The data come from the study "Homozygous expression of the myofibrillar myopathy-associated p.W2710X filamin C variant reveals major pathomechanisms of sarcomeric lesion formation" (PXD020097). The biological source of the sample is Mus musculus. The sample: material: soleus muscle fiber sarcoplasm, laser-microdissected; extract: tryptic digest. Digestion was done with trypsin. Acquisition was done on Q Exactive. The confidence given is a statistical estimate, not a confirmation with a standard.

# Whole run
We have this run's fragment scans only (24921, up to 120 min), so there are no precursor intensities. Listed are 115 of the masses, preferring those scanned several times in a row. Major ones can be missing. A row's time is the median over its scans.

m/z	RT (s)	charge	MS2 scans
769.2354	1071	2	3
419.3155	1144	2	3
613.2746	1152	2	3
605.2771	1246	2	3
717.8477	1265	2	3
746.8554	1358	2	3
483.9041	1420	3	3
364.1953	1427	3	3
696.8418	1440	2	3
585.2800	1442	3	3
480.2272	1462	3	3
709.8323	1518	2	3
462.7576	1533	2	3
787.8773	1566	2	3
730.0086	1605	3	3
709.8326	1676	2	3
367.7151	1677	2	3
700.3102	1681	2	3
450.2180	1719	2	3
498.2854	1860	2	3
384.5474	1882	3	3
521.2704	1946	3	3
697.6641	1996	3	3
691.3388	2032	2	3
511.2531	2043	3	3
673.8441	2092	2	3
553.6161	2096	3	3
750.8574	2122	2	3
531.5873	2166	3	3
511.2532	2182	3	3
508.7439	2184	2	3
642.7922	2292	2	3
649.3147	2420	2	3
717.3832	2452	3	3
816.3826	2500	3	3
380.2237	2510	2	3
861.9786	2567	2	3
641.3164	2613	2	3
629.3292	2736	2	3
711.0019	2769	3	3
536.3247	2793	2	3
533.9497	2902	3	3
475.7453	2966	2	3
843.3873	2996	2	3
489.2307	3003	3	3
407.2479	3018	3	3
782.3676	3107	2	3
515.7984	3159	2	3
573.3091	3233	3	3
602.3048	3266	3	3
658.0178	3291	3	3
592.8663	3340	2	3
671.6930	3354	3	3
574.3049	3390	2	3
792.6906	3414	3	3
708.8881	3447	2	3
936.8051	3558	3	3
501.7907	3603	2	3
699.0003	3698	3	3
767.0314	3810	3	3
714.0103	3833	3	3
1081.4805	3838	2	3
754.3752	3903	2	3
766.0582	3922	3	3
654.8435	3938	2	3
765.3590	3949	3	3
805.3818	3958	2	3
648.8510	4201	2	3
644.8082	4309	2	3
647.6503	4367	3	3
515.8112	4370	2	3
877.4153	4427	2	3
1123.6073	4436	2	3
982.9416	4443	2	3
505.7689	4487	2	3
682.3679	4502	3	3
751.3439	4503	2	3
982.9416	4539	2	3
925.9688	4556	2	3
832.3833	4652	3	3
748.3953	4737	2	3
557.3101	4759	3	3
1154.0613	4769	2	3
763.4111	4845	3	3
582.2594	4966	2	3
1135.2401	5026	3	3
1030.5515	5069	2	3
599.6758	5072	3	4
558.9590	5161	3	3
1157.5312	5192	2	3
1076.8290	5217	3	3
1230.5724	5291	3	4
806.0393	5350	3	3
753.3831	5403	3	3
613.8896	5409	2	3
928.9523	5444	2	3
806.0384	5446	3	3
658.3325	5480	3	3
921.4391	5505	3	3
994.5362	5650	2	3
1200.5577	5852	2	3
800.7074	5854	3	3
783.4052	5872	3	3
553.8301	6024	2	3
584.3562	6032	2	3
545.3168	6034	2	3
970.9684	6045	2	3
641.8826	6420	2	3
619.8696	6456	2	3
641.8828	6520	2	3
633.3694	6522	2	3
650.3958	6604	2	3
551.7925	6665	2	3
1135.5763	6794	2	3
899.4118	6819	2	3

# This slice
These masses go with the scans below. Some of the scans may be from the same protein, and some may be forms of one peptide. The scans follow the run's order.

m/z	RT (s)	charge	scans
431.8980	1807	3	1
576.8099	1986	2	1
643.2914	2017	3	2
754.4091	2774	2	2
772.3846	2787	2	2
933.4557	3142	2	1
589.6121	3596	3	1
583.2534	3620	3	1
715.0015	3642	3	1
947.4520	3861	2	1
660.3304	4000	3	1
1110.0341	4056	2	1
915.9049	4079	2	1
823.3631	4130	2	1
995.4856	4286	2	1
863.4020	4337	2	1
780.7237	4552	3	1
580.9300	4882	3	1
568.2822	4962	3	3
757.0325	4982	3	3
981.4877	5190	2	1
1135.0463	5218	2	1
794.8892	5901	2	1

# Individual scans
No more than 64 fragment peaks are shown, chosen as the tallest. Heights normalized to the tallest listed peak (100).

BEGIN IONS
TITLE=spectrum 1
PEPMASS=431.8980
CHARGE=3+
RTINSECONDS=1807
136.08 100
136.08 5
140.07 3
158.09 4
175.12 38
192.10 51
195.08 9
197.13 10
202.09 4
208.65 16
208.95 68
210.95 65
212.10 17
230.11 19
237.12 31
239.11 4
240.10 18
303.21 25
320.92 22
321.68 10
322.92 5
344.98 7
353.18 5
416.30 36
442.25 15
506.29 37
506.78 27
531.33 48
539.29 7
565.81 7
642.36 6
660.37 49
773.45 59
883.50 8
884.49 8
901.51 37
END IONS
Assigned peaks: {"175.12": "y1 +R", "303.21": "y2 +K", "416.30": "y3 +L", "208.65": "y3²⁺", "531.33": "y4 +D", "660.37": "y5 +E", "773.45": "y6 +L", "901.51": "y7 +Q", "565.81": "y9²⁺ +TQ", "158.09": "y1-NH3", "642.36": "y5-H2O", "321.68": "y5-H2O²⁺", "883.50": "y7-H2O", "884.49": "y7-NH3", "442.25": "y7-H2O²⁺", "506.29": "y8-H2O²⁺", "506.78": "y8-NH3²⁺", "237.12": "a2", "212.10": "internal TQ-H2O", "230.11": "internal TQ", "136.08": "immonium Y"}
Hits:
1) YTQQLEDLKR, 0.99

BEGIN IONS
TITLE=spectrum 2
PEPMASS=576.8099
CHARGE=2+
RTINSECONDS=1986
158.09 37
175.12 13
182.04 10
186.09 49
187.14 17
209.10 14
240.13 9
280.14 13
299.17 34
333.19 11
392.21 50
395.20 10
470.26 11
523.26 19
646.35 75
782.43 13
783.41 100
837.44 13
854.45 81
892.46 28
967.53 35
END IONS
Assigned peaks: {"175.12": "y1 +R", "333.19": "y3 +SA", "646.35": "y6 +ALQ(+0.98)", "783.41": "y7 +H", "392.21": "y7²⁺", "854.45": "y8 +A", "967.53": "y9 +L", "186.09": "b2 +NA", "299.17": "b3 +L", "158.09": "a2", "209.10": "internal AH", "280.14": "internal AHA"}
Hits:
1) NALAHALQ(+0.98)SAR, 0.95

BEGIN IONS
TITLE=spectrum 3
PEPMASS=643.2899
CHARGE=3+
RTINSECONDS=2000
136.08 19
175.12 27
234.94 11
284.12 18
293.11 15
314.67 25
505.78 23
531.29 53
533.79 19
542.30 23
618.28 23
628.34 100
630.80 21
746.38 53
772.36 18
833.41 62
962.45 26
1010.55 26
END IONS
Assigned peaks: {"175.12": "y1 +R", "531.29": "y4 +K(+27.99)EA", "746.38": "y6 +SQ", "833.41": "y7 +S", "962.45": "y8 +E", "293.11": "b2 +YE", "136.08": "immonium Y"}
Hits:
1) YEESQSELESSQK(+27.99)EAR, 0.40

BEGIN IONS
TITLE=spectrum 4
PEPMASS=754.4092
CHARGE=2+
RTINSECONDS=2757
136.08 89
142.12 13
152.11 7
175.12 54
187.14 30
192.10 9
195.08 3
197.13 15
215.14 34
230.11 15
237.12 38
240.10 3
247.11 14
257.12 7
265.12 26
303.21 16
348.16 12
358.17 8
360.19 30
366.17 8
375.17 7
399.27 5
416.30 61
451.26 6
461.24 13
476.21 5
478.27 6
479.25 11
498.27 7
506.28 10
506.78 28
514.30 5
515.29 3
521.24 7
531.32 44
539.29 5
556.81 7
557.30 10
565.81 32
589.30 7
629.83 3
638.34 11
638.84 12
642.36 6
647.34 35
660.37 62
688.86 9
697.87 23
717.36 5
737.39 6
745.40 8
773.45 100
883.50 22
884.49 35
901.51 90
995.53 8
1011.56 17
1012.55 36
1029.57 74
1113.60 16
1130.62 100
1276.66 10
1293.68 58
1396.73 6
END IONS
Against scan 1, the neutral mass is about 214.13 Da heavier. Recurring here: scan 1's y1, y2, y3, y4, y5, y6, y7 and y9²⁺.
Assigned peaks: {"175.12": "y1 +R", "303.21": "y2 +K", "416.30": "y3 +L", "531.32": "y4 +D", "660.37": "y5 +E", "773.45": "y6 +L", "901.51": "y7 +Q", "451.26": "y7²⁺", "1029.57": "y8 +Q", "515.29": "y8²⁺", "1130.62": "y9 +T", "565.81": "y9²⁺", "1293.68": "y10 +Y", "647.34": "y10²⁺", "697.87": "y11²⁺ +T", "215.14": "b2 +LT", "479.25": "b4 +YT", "399.27": "y3-NH3", "514.30": "y4-NH3", "642.36": "y5-H2O", "883.50": "y7-H2O", "884.49": "y7-NH3", "1011.56": "y8-H2O", "1012.55": "y8-NH3", "506.28": "y8-H2O²⁺", "506.78": "y8-NH3²⁺", "1113.60": "y9-NH3", "556.81": "y9-H2O²⁺", "557.30": "y9-NH3²⁺", "1276.66": "y10-NH3", "638.34": "y10-H2O²⁺", "638.84": "y10-NH3²⁺", "688.86": "y11-H2O²⁺", "197.13": "b2-H2O", "360.19": "b3-H2O", "461.24": "b4-H2O", "589.30": "b5-H2O", "717.36": "b6-H2O", "187.14": "a2", "745.40": "precursor-H2O²⁺", "230.11": "internal TQ", "237.12": "internal TY-CO", "247.11": "internal TY-H2O", "257.12": "internal QQ", "265.12": "internal TY", "348.16": "internal TYT-H2O", "358.17": "internal TQQ", "366.17": "internal TYT", "521.24": "internal YTQQ", "136.08": "immonium Y"}
Hits:
1) LTYTQQLEDLKR, 0.99

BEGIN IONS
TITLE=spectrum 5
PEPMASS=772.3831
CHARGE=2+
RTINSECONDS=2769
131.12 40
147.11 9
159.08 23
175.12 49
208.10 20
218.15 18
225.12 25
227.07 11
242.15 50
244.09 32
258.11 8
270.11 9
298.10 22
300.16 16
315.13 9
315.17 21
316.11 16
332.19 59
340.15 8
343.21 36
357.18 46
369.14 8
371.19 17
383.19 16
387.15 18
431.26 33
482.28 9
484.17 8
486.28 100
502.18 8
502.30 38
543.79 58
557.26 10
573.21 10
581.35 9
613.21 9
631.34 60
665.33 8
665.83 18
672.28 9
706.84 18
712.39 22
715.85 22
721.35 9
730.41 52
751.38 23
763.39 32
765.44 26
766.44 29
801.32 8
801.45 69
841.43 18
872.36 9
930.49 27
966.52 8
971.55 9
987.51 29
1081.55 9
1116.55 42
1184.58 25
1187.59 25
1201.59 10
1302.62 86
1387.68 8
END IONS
Assigned peaks: {"147.11": "y1 +K", "218.15": "y2 +A", "332.19": "y3 +N", "431.26": "y4 +V", "502.30": "y5 +A", "631.34": "y6 +E", "730.41": "y7 +V", "801.45": "y8 +A", "987.51": "y9 +E(+57.02)", "1116.55": "y10 +E", "1187.59": "y11 +A", "1302.62": "y12 +D", "242.15": "b2 +LQ", "357.18": "b3 +D", "557.26": "b5 +AE", "315.17": "y3-NH3", "706.84": "y13-H2O²⁺", "225.12": "b2-NH3", "340.15": "b3-NH3", "244.09": "internal QD", "258.11": "internal E(+57.02)A", "298.10": "internal EE(+57.02)-H2O", "300.16": "internal AVE", "315.13": "internal QDA", "316.11": "internal EE(+57.02)", "369.14": "internal AEE(+57.02)-H2O", "371.19": "internal AVEA", "387.15": "internal AEE(+57.02)", "502.18": "internal DAEE(+57.02)"}
Hits:
1) LQDAEE(+57.02)AVEAVNAK, 0.60
2) LQDAE(+57.02)EAVEAVNAK, 0.15

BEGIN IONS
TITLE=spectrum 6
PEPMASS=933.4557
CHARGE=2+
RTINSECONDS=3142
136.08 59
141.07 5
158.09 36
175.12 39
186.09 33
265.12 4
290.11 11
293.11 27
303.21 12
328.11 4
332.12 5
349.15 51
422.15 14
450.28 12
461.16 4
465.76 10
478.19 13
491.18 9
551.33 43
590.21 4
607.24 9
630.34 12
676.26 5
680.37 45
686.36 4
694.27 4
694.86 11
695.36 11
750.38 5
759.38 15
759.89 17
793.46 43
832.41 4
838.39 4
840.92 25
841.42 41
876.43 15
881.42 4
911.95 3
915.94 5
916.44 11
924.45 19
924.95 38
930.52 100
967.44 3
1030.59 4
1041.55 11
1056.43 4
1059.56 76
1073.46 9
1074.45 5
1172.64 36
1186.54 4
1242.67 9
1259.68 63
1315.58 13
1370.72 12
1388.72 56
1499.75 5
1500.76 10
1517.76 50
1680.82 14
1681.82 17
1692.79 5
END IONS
Assigned peaks: {"175.12": "y1 +R", "303.21": "y2 +K", "450.28": "y3 +F", "551.33": "y4 +T", "680.37": "y5 +E", "793.46": "y6 +L", "930.52": "y7 +H", "465.76": "y7²⁺", "1059.56": "y8 +E", "1172.64": "y9 +L", "1259.68": "y10 +S", "630.34": "y10²⁺", "1388.72": "y11 +E", "694.86": "y11²⁺", "1517.76": "y12 +E", "759.38": "y12²⁺", "1680.82": "y13 +Y", "840.92": "y13²⁺", "876.43": "y14²⁺ +A", "186.09": "b2 +NA", "349.15": "b3 +Y", "478.19": "b4 +E", "607.24": "b5 +E", "694.27": "b6 +S", "1186.54": "b10", "1315.58": "b11 +E", "1041.55": "y8-H2O", "1370.72": "y11-H2O", "1499.75": "y12-H2O", "750.38": "y12-H2O²⁺", "332.12": "b3-NH3", "461.16": "b4-NH3", "590.21": "b5-NH3", "676.26": "b6-H2O", "1056.43": "b9-NH3", "158.09": "a2", "924.45": "precursor-H2O²⁺", "924.95": "precursor-NH3²⁺", "265.12": "internal YE-CO", "293.11": "internal YE", "422.15": "internal YEE", "136.08": "immonium Y", "695.36": "y11²⁺+i", "759.89": "y12²⁺+i", "841.42": "y13²⁺+i", "1681.82": "y13+i"}
Hits:
1) NAYEESLEHLETFKR, 0.99

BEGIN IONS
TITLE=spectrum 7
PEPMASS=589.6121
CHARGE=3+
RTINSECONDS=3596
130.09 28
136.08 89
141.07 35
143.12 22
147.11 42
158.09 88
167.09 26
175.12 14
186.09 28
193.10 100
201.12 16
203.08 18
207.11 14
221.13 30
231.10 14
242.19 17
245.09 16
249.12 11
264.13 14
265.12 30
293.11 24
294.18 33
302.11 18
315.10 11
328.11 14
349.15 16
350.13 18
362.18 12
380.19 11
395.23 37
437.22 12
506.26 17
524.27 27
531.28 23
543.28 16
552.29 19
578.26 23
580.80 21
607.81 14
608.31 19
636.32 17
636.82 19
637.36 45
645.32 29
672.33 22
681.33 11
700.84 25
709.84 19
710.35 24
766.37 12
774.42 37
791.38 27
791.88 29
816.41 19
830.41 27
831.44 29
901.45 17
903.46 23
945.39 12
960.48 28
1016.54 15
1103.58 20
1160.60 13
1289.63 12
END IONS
Compared with scan 6, the neutral mass is about 99.08 Da lighter. The peaks in common include scan 6's b2 and b3. Shifted by that mass, divided by the ion's charge: that scan's y11 to 1289.63 (y10 here), y11²⁺ to 645.32 (y10²⁺ here), y12²⁺ to 709.84 (y11²⁺ here), y13²⁺ to 791.38 (y12²⁺ here).
Assigned peaks: {"147.11": "y1 +K", "294.18": "y2 +F", "395.23": "y3 +T", "524.27": "y4 +E", "637.36": "y5 +L", "774.42": "y6 +H", "903.46": "y7 +E", "1016.54": "y8 +L", "1103.58": "y9 +S", "552.29": "y9²⁺", "1289.63": "y10 +E(+57.02)", "645.32": "y10²⁺", "709.84": "y11²⁺ +E", "791.38": "y12²⁺ +Y", "186.09": "b2 +NA", "349.15": "b3 +Y", "130.09": "y1-NH3", "506.26": "y4-H2O", "636.32": "y10-H2O²⁺", "700.84": "y11-H2O²⁺", "158.09": "a2", "201.12": "internal SL", "221.13": "internal TF-CO", "231.10": "internal ET", "249.12": "internal TF", "265.12": "internal YE-CO", "293.11": "internal YE", "362.18": "internal LEH-H2O", "380.19": "internal LEH", "136.08": "immonium Y", "636.82": "y10-H2O²⁺+i", "710.35": "y11²⁺+i", "791.88": "y12²⁺+i"}
Hits:
1) NAYEE(+57.02)SLEHLETFK, 0.60
2) NAYEESLEH(+57.02)LETFK, 0.10

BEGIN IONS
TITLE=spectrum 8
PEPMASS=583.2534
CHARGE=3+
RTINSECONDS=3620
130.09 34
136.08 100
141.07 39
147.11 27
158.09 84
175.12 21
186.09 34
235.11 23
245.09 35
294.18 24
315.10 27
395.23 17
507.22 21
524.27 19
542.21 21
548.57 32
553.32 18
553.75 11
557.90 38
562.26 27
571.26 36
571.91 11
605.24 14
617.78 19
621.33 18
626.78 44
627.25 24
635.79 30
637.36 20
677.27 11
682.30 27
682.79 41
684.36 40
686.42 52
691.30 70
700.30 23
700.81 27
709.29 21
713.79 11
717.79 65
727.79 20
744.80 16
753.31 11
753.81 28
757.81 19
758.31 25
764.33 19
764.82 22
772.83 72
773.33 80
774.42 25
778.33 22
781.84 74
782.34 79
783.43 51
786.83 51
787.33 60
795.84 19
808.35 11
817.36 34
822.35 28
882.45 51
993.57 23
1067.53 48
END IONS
Relative to scan 6, this peptide measures about 118.16 Da lighter. Recurring here: scan 6's b2. Shifted by that mass, divided by the ion's charge: scan 6's y10²⁺ to 571.26 (y9²⁺ here), y11²⁺ to 635.79 (y10²⁺ here), y12²⁺ to 700.30 (y11²⁺ here), y13²⁺ to 781.84 (y12²⁺ here), y14²⁺ to 817.36 (y13²⁺ here).
Assigned peaks: {"147.11": "y1 +K", "294.18": "y2 +F", "395.23": "y3 +T", "524.27": "y4 +E", "637.36": "y5 +L", "774.42": "y6 +H", "571.26": "y9²⁺ +SLE(+37.95)", "635.79": "y10²⁺ +E", "700.30": "y11²⁺ +E", "781.84": "y12²⁺ +Y", "817.36": "y13²⁺ +A", "186.09": "b2 +NA", "677.27": "b11²⁺", "727.79": "b12²⁺ +T", "130.09": "y1-NH3", "562.26": "y9-H2O²⁺", "626.78": "y10-H2O²⁺", "691.30": "y11-H2O²⁺", "772.83": "y12-H2O²⁺", "773.33": "y12-NH3²⁺", "808.35": "y13-H2O²⁺", "158.09": "a2", "235.11": "internal AY", "136.08": "immonium Y", "700.81": "y11²⁺+i", "782.34": "y12²⁺+i"}
Hits:
1) NAYEESLEHLETFK + a calcium ion in place of two protons (+37.947 Da) (site open), 0.90

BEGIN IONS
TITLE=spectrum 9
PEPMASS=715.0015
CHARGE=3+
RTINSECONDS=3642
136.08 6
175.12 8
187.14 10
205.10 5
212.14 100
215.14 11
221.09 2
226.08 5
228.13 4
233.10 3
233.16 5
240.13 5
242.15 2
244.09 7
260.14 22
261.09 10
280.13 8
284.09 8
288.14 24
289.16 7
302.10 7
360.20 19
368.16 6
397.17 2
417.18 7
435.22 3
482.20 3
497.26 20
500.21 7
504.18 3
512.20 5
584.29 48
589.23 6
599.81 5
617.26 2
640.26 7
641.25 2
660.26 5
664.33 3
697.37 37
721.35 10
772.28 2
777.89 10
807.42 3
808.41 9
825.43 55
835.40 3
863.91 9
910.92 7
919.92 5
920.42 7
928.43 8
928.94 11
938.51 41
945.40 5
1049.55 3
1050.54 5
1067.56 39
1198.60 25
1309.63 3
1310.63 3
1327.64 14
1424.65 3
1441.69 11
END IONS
Assigned peaks: {"175.12": "y1 +R", "289.16": "y2 +N", "360.20": "y3 +A", "497.26": "y4 +H", "584.29": "y5 +S", "697.37": "y6 +L", "825.43": "y7 +Q", "938.51": "y8 +I", "1067.56": "y9 +E", "1198.60": "y10 +M", "599.81": "y10²⁺", "1327.64": "y11 +E", "664.33": "y11²⁺", "1441.69": "y12 +N", "721.35": "y12²⁺", "777.89": "y13²⁺ +L", "835.40": "y14²⁺ +D", "863.91": "y15²⁺ +G", "928.43": "y16²⁺ +E", "288.14": "b2 +K(+27.99)M", "417.18": "b3 +E", "589.23": "b5 +GD", "945.40": "b8 +LNE", "807.42": "y7-H2O", "808.41": "y7-NH3", "1049.55": "y9-H2O", "1050.54": "y9-NH3", "1309.63": "y11-H2O", "1310.63": "y11-NH3", "1424.65": "y12-NH3", "919.92": "y16-NH3²⁺", "260.14": "a2", "226.08": "internal NE-H2O", "228.13": "internal LN", "233.10": "internal ME-CO", "242.15": "internal IQ", "244.09": "internal NE", "261.09": "internal ME", "284.09": "internal EGD-H2O", "302.10": "internal EGD", "504.18": "internal NEME", "920.42": "y16-NH3²⁺+i", "928.94": "y16²⁺+i"}
Hits:
1) K(+27.99)MEGDLNEMEIQLSHANR, 0.85
2) (+27.99)-KMEGDLNEMEIQLSHANR, 0.05

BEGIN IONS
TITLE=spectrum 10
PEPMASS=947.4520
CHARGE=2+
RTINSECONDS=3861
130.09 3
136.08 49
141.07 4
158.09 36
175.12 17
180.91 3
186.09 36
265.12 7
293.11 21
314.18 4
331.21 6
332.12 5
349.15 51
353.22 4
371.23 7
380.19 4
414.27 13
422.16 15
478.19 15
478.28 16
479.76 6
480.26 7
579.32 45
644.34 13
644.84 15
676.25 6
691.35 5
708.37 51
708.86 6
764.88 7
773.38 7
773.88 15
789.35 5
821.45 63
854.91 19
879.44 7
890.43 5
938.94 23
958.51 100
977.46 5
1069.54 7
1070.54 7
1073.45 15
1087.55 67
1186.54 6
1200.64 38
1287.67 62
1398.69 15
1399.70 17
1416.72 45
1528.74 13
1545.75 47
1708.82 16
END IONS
Relative to scan 6, the neutral mass is about 27.99 Da heavier. The peaks in common include that scan's b2, b3, b4, b10 and y1. Shifted by that mass: that scan's y2 to 331.21, y3 to 478.28, y4 to 579.32, y5 to 708.37, y6 to 821.45.
Assigned peaks: {"175.12": "y1 +R", "331.21": "y2 +K(+27.99)", "478.28": "y3 +F", "579.32": "y4 +T", "708.37": "y5 +E", "821.45": "y6 +L", "958.51": "y7 +H", "479.76": "y7²⁺", "1087.55": "y8 +E", "1200.64": "y9 +L", "1287.67": "y10 +S", "644.34": "y10²⁺", "1416.72": "y11 +E", "708.86": "y11²⁺", "1545.75": "y12 +E", "773.38": "y12²⁺", "1708.82": "y13 +Y", "854.91": "y13²⁺", "890.43": "y14²⁺ +A", "186.09": "b2 +NA", "349.15": "b3 +Y", "478.19": "b4 +E", "1073.45": "b9", "1186.54": "b10 +L", "314.18": "y2-NH3", "1069.54": "y8-H2O", "1398.69": "y11-H2O", "332.12": "b3-NH3", "676.25": "b6-H2O", "789.35": "b7-H2O", "158.09": "a2", "938.94": "precursor-NH3²⁺", "265.12": "internal YE-CO", "293.11": "internal YE", "380.19": "internal LEH", "422.16": "internal YEE", "136.08": "immonium Y", "480.26": "y7²⁺+i", "644.84": "y10²⁺+i", "1070.54": "y8-H2O+i", "1399.70": "y11-H2O+i"}
Hits:
1) NAYEESLEHLETFK(+27.99)R, 0.90

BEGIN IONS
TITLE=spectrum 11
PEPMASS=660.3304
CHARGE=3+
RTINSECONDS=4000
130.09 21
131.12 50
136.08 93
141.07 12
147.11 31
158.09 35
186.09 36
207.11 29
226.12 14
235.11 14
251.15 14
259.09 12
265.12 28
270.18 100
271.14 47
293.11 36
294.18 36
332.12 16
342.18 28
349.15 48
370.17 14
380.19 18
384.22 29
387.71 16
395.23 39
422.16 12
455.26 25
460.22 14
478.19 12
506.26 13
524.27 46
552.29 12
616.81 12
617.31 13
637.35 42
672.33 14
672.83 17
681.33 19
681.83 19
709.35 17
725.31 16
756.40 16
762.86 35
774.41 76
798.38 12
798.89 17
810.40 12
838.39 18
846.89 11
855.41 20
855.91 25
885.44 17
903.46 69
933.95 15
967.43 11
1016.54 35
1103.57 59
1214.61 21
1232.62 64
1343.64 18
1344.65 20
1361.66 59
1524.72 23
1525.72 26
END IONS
Against scan 8, this peptide measures about 231.23 Da heavier. The peaks in common include scan 8's y1, y2, y3, y4, y5 and y6.
Assigned peaks: {"147.11": "y1 +K", "294.18": "y2 +F", "395.23": "y3 +T", "524.27": "y4 +E", "637.35": "y5 +L", "774.41": "y6 +H", "387.71": "y6²⁺", "903.46": "y7 +E", "1016.54": "y8 +L", "1103.57": "y9 +S", "552.29": "y9²⁺", "1232.62": "y10 +E", "616.81": "y10²⁺", "1361.66": "y11 +E", "681.33": "y11²⁺", "1524.72": "y12 +Y", "762.86": "y12²⁺", "798.38": "y13²⁺ +A", "855.41": "y14²⁺ +N", "270.18": "b2 +LK(+27.99)", "384.22": "b3 +N", "455.26": "b4 +A", "130.09": "y1-NH3", "506.26": "y4-H2O", "756.40": "y6-H2O", "885.44": "y7-H2O", "1214.61": "y10-H2O", "1343.64": "y11-H2O", "672.33": "y11-H2O²⁺", "672.83": "y11-NH3²⁺", "846.89": "y14-NH3²⁺", "158.09": "internal NA-CO", "186.09": "internal NA", "207.11": "internal AY-CO", "235.11": "internal AY", "251.15": "internal HL", "259.09": "internal EE", "265.12": "internal YE-CO", "271.14": "internal K(+27.99)N", "293.11": "internal YE", "342.18": "internal K(+27.99)NA", "349.15": "internal NAY", "380.19": "internal LEH", "422.16": "internal YEE", "478.19": "internal NAYE", "136.08": "immonium Y", "617.31": "y10²⁺+i", "681.83": "y11²⁺+i", "798.89": "y13²⁺+i", "855.91": "y14²⁺+i", "1344.65": "y11-H2O+i", "1525.72": "y12+i"}
Hits:
1) LK(+27.99)NAYEESLEHLETFK, 0.85

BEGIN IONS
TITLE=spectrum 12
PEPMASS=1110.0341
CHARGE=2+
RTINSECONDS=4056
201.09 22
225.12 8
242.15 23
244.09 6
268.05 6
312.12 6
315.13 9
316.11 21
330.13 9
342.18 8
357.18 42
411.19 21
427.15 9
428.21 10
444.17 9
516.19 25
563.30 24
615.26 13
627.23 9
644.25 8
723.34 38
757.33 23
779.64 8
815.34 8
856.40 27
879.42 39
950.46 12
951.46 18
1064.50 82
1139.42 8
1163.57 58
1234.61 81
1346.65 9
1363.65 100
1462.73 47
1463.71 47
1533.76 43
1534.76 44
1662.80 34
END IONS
Assigned peaks: {"563.30": "y5", "723.34": "y6 +C(+57.02)", "879.42": "y7 +K(+27.99)", "950.46": "y8 +A", "1064.50": "y9 +N", "1163.57": "y10 +V", "1234.61": "y11 +A", "1363.65": "y12 +E", "1462.73": "y13 +V", "1533.76": "y14 +A", "1662.80": "y15 +E", "242.15": "b2 +LQ", "357.18": "b3 +D", "428.21": "b4 +A", "757.33": "b7 +EEA", "856.40": "b8 +V", "225.12": "b2-NH3", "411.19": "b4-NH3", "201.09": "internal AE", "244.09": "internal QD", "312.12": "internal AEE-H2O", "315.13": "internal QDA", "316.11": "internal DAE", "330.13": "internal AEE", "342.18": "internal NAK(+27.99)", "444.17": "internal QDAE", "1534.76": "y14+i"}
Hits:
1) LQDAEEAVEAVNAK(+27.99)C(+57.02)SSLEK, 0.90

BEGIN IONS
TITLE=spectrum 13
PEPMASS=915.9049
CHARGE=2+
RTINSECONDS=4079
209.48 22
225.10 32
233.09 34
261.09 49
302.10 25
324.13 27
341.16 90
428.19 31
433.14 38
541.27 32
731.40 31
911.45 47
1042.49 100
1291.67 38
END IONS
Assigned peaks: {"341.16": "y3 +HAN", "428.19": "y4 +S", "541.27": "y5 +L", "911.45": "y8 +EIQ", "1042.49": "y9 +M", "261.09": "b2 +ME", "433.14": "b4 +GD", "324.13": "y3-NH3", "233.09": "a2", "225.10": "internal SH", "302.10": "internal EGD"}
Hits:
1) MEGDLNEMEIQLSHAN, 0.90

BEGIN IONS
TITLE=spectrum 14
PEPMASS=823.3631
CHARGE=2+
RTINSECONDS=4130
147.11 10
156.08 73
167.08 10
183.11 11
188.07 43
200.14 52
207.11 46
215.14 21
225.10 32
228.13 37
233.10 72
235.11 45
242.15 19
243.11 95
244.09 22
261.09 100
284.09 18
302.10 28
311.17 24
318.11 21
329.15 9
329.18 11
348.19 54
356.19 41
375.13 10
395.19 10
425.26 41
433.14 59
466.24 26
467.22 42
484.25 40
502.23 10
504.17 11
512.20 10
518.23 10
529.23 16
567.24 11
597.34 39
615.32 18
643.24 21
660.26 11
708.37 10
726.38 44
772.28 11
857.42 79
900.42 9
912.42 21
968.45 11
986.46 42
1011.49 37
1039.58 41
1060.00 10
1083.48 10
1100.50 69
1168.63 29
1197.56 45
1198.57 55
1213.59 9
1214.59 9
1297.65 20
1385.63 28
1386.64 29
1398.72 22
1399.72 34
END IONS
Against scan 13, the neutral mass is about 185.08 Da lighter. Recurring here: scan 13's b2 and b4. Shifted by that mass: that scan's y3 to 156.08 (y1 here), y4 to 243.11 (y2 here), y5 to 356.19 (y3 here), y8 to 726.38 (y6 here), y9 to 857.42 (y7 here).
Assigned peaks: {"156.08": "y1 +H", "243.11": "y2 +S", "356.19": "y3 +L", "484.25": "y4 +Q", "597.34": "y5 +I", "726.38": "y6 +E", "857.42": "y7 +M", "986.46": "y8 +E", "1100.50": "y9 +N", "1213.59": "y10 +L", "1385.63": "y12 +GD", "261.09": "b2 +ME", "318.11": "b3 +G", "433.14": "b4 +D", "660.26": "b6 +LN", "225.10": "y2-H2O", "466.24": "y4-H2O", "467.22": "y4-NH3", "708.37": "y6-H2O", "968.45": "y8-H2O", "1083.48": "y9-NH3", "643.24": "b6-NH3", "772.28": "b7-NH3", "233.10": "a2", "200.14": "internal LN-CO", "228.13": "internal LN", "242.15": "internal IQ", "244.09": "internal NE", "284.09": "internal EGD-H2O", "302.10": "internal EGD", "311.17": "internal QLS-H2O", "329.18": "internal QLS", "375.13": "internal NEM", "502.23": "internal MEIQ", "504.17": "internal NEME", "1214.59": "y10+i", "1386.64": "y12+i"}
Hits:
1) MEGDLNEMEIQLSH, 0.99

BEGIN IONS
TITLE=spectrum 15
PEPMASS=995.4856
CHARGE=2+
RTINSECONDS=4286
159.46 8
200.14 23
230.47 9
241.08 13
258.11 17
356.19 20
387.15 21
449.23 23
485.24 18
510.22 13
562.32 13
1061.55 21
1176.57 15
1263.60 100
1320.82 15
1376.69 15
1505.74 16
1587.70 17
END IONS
Assigned peaks: {"449.23": "y5", "562.32": "y6 +L", "1061.55": "y10", "1176.57": "y11 +D", "1263.60": "y12 +S", "1376.69": "y13 +I", "1505.74": "y14 +E", "356.19": "b3 +NLQ", "485.24": "b4 +E", "200.14": "a2", "258.11": "internal QE", "387.15": "internal QEE"}
Hits:
1) NLQEEISDLT(+27.99)EQLGSTGK, 0.35

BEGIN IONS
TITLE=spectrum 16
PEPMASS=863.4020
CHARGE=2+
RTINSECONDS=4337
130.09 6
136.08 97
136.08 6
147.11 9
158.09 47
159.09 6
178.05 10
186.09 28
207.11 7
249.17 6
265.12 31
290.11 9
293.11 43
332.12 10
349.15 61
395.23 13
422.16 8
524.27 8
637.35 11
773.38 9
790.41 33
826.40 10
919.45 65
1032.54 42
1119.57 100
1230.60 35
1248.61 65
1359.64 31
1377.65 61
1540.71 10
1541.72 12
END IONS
Against scan 8, the neutral mass is about 21.95 Da lighter. The peaks in common include scan 8's b2, y1, y3, y4 and y5.
Assigned peaks: {"147.11": "y1 +K", "395.23": "y3 +TF", "524.27": "y4 +E", "637.35": "y5 +L", "790.41": "y6 +H(+15.99)", "919.45": "y7 +E", "1032.54": "y8 +L", "1119.57": "y9 +S", "1248.61": "y10 +E", "1377.65": "y11 +E", "1540.71": "y12 +Y", "186.09": "b2 +NA", "349.15": "b3 +Y", "130.09": "y1-NH3", "773.38": "y6-NH3", "1230.60": "y10-H2O", "1359.64": "y11-H2O", "332.12": "b3-NH3", "158.09": "a2", "265.12": "internal YE-CO", "293.11": "internal YE", "422.16": "internal YEE", "136.08": "immonium Y", "1541.72": "y12+i"}
Hits:
1) NAYEESLEH(+15.99)LETFK, 0.90

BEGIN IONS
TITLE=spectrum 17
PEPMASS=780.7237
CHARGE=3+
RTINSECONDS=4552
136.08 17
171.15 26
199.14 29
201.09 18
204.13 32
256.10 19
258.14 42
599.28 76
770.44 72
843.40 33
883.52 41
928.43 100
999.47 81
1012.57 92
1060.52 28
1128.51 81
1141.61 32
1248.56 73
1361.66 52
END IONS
Assigned peaks: {"204.13": "y2 +GK", "599.28": "y5 +HEE", "928.43": "y8 +SLE", "999.47": "y9 +A", "1128.51": "y10 +E", "770.44": "b7", "883.52": "b8 +L", "1012.57": "b9 +E", "1141.61": "b10 +E", "201.09": "internal EA"}
Hits:
1) KLELQSALEEAEASLEHEEGK, 0.90

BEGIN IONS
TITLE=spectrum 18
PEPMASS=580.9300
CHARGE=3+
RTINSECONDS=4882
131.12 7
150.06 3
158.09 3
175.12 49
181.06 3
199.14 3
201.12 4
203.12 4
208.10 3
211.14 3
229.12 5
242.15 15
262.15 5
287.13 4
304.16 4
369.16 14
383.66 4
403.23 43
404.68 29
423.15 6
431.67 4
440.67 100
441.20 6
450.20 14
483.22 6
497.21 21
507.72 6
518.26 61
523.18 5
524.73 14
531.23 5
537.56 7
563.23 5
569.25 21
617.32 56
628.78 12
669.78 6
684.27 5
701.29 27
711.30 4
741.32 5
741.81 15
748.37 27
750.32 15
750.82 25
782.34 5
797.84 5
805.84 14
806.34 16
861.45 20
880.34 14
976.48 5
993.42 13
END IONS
Assigned peaks: {"175.12": "y1 +R", "304.16": "y2 +E", "403.23": "y3 +V", "518.26": "y4 +D", "617.32": "y5 +V", "748.37": "y6 +M", "861.45": "y7 +L", "507.72": "y8²⁺ +D(+37.95)", "628.78": "y10²⁺ +IE", "750.32": "y12²⁺ +NE", "242.15": "b2 +LQ", "880.34": "b7", "993.42": "b8 +L", "158.09": "y1-NH3", "287.13": "y2-NH3", "563.23": "y9-H2O²⁺", "741.32": "y12-H2O²⁺", "741.81": "y12-NH3²⁺", "805.84": "y13-NH3²⁺", "201.12": "internal VE-CO", "229.12": "internal VE", "750.82": "y12²⁺+i", "806.34": "y13-NH3²⁺+i"}
Hits:
1) LQNEIEDLMVDVER with a calcium ion in place of two protons (+37.947 Da) (unlocalised), 0.90

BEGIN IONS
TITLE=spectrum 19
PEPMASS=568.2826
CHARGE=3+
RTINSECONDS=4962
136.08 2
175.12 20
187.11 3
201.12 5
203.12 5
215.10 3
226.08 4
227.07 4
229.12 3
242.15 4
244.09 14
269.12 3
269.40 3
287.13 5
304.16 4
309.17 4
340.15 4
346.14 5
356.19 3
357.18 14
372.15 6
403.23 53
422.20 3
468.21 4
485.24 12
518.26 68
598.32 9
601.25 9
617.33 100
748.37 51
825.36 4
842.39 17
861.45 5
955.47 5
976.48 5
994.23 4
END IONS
Compared with scan 18, this peptide measures about 37.94 Da lighter. Recurring here: that scan's b2, y1, y2, y3, y4, y5, y6 and y7. Shifted by that mass: that scan's b7 to 842.39, b8 to 955.47.
Assigned peaks: {"175.12": "y1 +R", "304.16": "y2 +E", "403.23": "y3 +V", "518.26": "y4 +D", "617.33": "y5 +V", "309.17": "y5²⁺", "748.37": "y6 +M", "861.45": "y7 +L", "976.48": "y8 +D", "242.15": "b2 +LQ", "356.19": "b3 +N", "485.24": "b4 +E", "598.32": "b5 +I", "842.39": "b7 +ED", "955.47": "b8 +L", "287.13": "y2-NH3", "468.21": "b4-NH3", "825.36": "b7-NH3", "187.11": "internal VD-CO", "201.12": "internal DL-CO", "215.10": "internal VD", "226.08": "internal NE-H2O", "229.12": "internal DL", "244.09": "internal NE", "346.14": "internal MVD", "357.18": "internal NEI", "372.15": "internal QNE"}
Hits:
1) LQNEIEDLMVDVER, 0.99

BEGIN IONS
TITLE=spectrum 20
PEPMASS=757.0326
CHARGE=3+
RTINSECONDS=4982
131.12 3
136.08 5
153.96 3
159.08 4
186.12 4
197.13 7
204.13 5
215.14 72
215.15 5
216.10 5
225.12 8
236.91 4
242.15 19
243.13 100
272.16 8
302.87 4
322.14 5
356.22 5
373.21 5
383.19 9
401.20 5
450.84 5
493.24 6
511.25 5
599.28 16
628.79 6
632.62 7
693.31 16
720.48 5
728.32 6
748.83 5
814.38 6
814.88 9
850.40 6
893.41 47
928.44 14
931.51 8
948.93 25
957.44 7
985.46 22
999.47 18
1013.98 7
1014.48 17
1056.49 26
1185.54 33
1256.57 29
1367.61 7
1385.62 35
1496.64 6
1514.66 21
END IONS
Relative to scan 17, this peptide measures about 71.07 Da lighter. Recurring here: that scan's y2, y5, y8 and y9.
Assigned peaks: {"204.13": "y2 +GK", "599.28": "y5 +HEE", "728.32": "y6 +E", "928.44": "y8 +SL", "999.47": "y9 +A", "1185.54": "y10 +E(+57.02)", "1256.57": "y11 +A", "628.79": "y11²⁺", "1385.62": "y12 +E", "693.31": "y12²⁺", "1514.66": "y13 +E", "814.38": "y14²⁺ +L", "893.41": "y16²⁺ +SA", "957.44": "y17²⁺ +Q", "1013.98": "y18²⁺ +L", "243.13": "b2 +LE", "356.22": "b3 +L", "186.12": "y2-H2O", "1367.61": "y12-H2O", "1496.64": "y13-H2O", "748.83": "y13-H2O²⁺", "948.93": "y17-NH3²⁺", "225.12": "b2-H2O", "215.14": "a2", "159.08": "internal SA", "216.10": "internal QS", "242.15": "internal LQ", "272.16": "internal SAL", "401.20": "internal SALE", "814.88": "y14²⁺+i"}
Hits:
1) LELQSALEEAE(+57.02)ASLEHEEGK, 0.60
2) LELQSALEEAEASLE(+57.02)HEEGK, 0.05

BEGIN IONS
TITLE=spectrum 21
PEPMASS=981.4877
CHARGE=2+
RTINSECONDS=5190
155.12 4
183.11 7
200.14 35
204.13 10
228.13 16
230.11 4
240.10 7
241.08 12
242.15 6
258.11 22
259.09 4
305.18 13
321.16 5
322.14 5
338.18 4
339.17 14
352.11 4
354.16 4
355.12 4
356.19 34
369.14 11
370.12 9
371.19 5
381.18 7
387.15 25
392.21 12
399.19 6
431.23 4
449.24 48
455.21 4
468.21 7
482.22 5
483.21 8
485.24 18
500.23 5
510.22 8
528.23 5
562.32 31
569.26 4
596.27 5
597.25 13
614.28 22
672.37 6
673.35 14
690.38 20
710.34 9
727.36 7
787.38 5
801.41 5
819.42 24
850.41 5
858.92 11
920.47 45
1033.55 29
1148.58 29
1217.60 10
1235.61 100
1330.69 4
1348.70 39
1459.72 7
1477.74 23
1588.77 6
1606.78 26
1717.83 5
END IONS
Assigned peaks: {"204.13": "y2 +GK", "305.18": "y3 +T", "392.21": "y4 +S", "449.24": "y5 +G", "562.32": "y6 +L", "690.38": "y7 +Q", "819.42": "y8 +E", "920.47": "y9 +T", "1033.55": "y10 +L", "1148.58": "y11 +D", "1235.61": "y12 +S", "1348.70": "y13 +I", "1477.74": "y14 +E", "1606.78": "y15 +E", "228.13": "b2 +NL", "356.19": "b3 +Q", "485.24": "b4 +E", "614.28": "b5 +E", "727.36": "b6 +I", "431.23": "y5-H2O", "672.37": "y7-H2O", "673.35": "y7-NH3", "801.41": "y8-H2O", "1217.60": "y12-H2O", "1330.69": "y13-H2O", "1459.72": "y14-H2O", "1588.77": "y15-H2O", "1717.83": "y16-NH3", "858.92": "y16-H2O²⁺", "338.18": "b3-H2O", "339.17": "b3-NH3", "468.21": "b4-NH3", "596.27": "b5-H2O", "597.25": "b5-NH3", "710.34": "b6-NH3", "200.14": "a2", "230.11": "internal QE-CO", "240.10": "internal QE-H2O", "241.08": "internal EE-H2O", "242.15": "internal LQ", "258.11": "internal QE", "259.09": "internal EE", "369.14": "internal QEE-H2O", "371.19": "internal LQE", "387.15": "internal QEE", "500.23": "internal LQEE"}
Hits:
1) NLQEEISDLTEQLGSTGK, 0.99

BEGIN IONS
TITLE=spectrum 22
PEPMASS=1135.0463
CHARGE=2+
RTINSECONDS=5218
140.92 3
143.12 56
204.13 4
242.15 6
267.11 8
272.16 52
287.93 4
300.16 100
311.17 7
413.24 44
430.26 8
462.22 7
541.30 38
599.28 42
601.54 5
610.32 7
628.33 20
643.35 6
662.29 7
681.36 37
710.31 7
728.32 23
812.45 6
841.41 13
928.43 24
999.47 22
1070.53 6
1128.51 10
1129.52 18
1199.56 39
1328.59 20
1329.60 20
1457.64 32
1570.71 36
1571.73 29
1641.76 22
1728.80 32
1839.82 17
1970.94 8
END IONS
Compared with scan 17, the neutral mass is about 71.07 Da lighter. The peaks in common include scan 17's y2, y5, y8, y9 and y10. Moved by the same mass: that scan's b8 to 812.45 (b7 here), b10 to 1070.53 (b9 here).
Assigned peaks: {"204.13": "y2 +GK", "462.22": "y4 +EE", "599.28": "y5 +H", "728.32": "y6 +E", "841.41": "y7 +L", "928.43": "y8 +S", "999.47": "y9 +A", "1128.51": "y10 +E", "1199.56": "y11 +A", "1328.59": "y12 +E", "1457.64": "y13 +E", "1570.71": "y14 +L", "1641.76": "y15 +A", "1728.80": "y16 +S", "300.16": "b2 +(+57.02)-LE", "413.24": "b3 +L", "541.30": "b4 +Q", "628.33": "b5 +S", "812.45": "b7 +AL", "1070.53": "b9 +EE", "710.31": "y6-H2O", "1839.82": "y17-NH3", "610.32": "b5-H2O", "681.36": "b6-H2O", "143.12": "a1", "272.16": "a2", "242.15": "internal LQ", "267.11": "internal EH", "1329.60": "y12+i"}
Hits:
1) (+57.02)-LELQSALEEAEASLEHEEGK, 0.75

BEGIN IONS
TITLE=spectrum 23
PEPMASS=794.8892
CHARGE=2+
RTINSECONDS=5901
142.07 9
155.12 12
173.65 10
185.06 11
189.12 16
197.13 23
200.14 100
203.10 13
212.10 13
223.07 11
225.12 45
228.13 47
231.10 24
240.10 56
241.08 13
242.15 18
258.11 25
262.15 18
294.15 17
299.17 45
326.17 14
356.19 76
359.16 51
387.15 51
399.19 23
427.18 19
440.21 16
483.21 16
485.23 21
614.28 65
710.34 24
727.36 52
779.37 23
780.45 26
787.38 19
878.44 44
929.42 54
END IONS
Compared with scan 21, the neutral mass is about 373.20 Da lighter. Recurring here: scan 21's b2, b3, b4, b5 and b6. Moved by the same mass: that scan's y6 to 189.12 (y2 here).
Assigned peaks: {"189.12": "y2 +LG", "228.13": "b2 +NL", "356.19": "b3 +Q", "485.23": "b4 +E", "614.28": "b5 +E", "727.36": "b6 +I", "929.42": "b8 +SD", "299.17": "y3-H2O", "710.34": "b6-NH3", "200.14": "a2", "203.10": "internal TE-CO", "231.10": "internal TE", "240.10": "internal QE-H2O", "242.15": "internal LQ", "258.11": "internal QE", "359.16": "internal TEQ", "387.15": "internal QEE"}
Hits:
1) NLQEEISDLTEQLG, 0.99

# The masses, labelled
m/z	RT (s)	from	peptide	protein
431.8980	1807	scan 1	YTQQLEDLKR	Myh7
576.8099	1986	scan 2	NALAHALQ(+0.98)SAR	Myh7 (or a close relative)
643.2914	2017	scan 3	YEESQSELESSQK(+27.99)EAR (only a guess)	Myh7 (or a close relative), if the peptide is right
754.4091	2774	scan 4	LTYTQQLEDLKR	Myh7
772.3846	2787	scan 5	LQDAEE(+57.02)AVEAVNAK (uncertain)	Myh7 (or a close relative), if the peptide is right
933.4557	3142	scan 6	NAYEESLEHLETFKR	Myh7 (or a close relative)
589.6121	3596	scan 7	NAYEE(+57.02)SLEHLETFK (uncertain)	Myh7 (or a close relative), if the peptide is right
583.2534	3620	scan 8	NAYEESLEHLETFK, carrying a calcium ion in place of two protons (+37.947 Da) at an undetermined site	Myh7 (or a close relative)
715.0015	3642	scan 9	K(+27.99)MEGDLNEMEIQLSHANR (site uncertain)	Myh7
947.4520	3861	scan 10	NAYEESLEHLETFK(+27.99)R	Myh7 (or a close relative)
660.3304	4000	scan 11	LK(+27.99)NAYEESLEHLETFK	Myh7 (or a close relative)
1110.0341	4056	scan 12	LQDAEEAVEAVNAK(+27.99)C(+57.02)SSLEK	Myh7 (or a close relative)
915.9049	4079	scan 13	MEGDLNEMEIQLSHAN	Myh7
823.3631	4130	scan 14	MEGDLNEMEIQLSH	Myh7
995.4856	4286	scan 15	NLQEEISDLT(+27.99)EQLGSTGK (only a guess)	Myh7, if the peptide is right
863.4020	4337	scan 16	NAYEESLEH(+15.99)LETFK	Myh7 (or a close relative)
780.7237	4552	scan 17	KLELQSALEEAEASLEHEEGK	Myh7 (or a close relative)
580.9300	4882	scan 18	LQNEIEDLMVDVER plus a calcium ion in place of two protons (+37.947 Da), site not determined	Myh7 (or a close relative)
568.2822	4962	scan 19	LQNEIEDLMVDVER	Myh7 (or a close relative)
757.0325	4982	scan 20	LELQSALEEAE(+57.02)ASLEHEEGK (uncertain)	Myh7 (or a close relative), if the peptide is right
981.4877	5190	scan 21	NLQEEISDLTEQLGSTGK	Myh7
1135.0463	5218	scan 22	(+57.02)-LELQSALEEAEASLEHEEGK (uncertain)	Myh7 (or a close relative), if the peptide is right
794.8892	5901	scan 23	NLQEEISDLTEQLG	Myh7 (or a close relative)

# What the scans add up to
- Scans 1, 2, 4, 6, 8, 9, 10, 11, 12, 13, 14, 16, 17, 18, 19, 21 and 23: 14 peptides of Myosin-7 (Myh7, Q91Z83). These scans cover residues 1306-1317, 1327-1337, 1397-1416, 1421-1434, 1484-1500, 1504-1521, 1537-1557 and 1617-1634 of its 1935 residues. 8 of the peptides could also come from a close relative. Scans 3, 5, 7, 15, 20 and 22 may belong here too.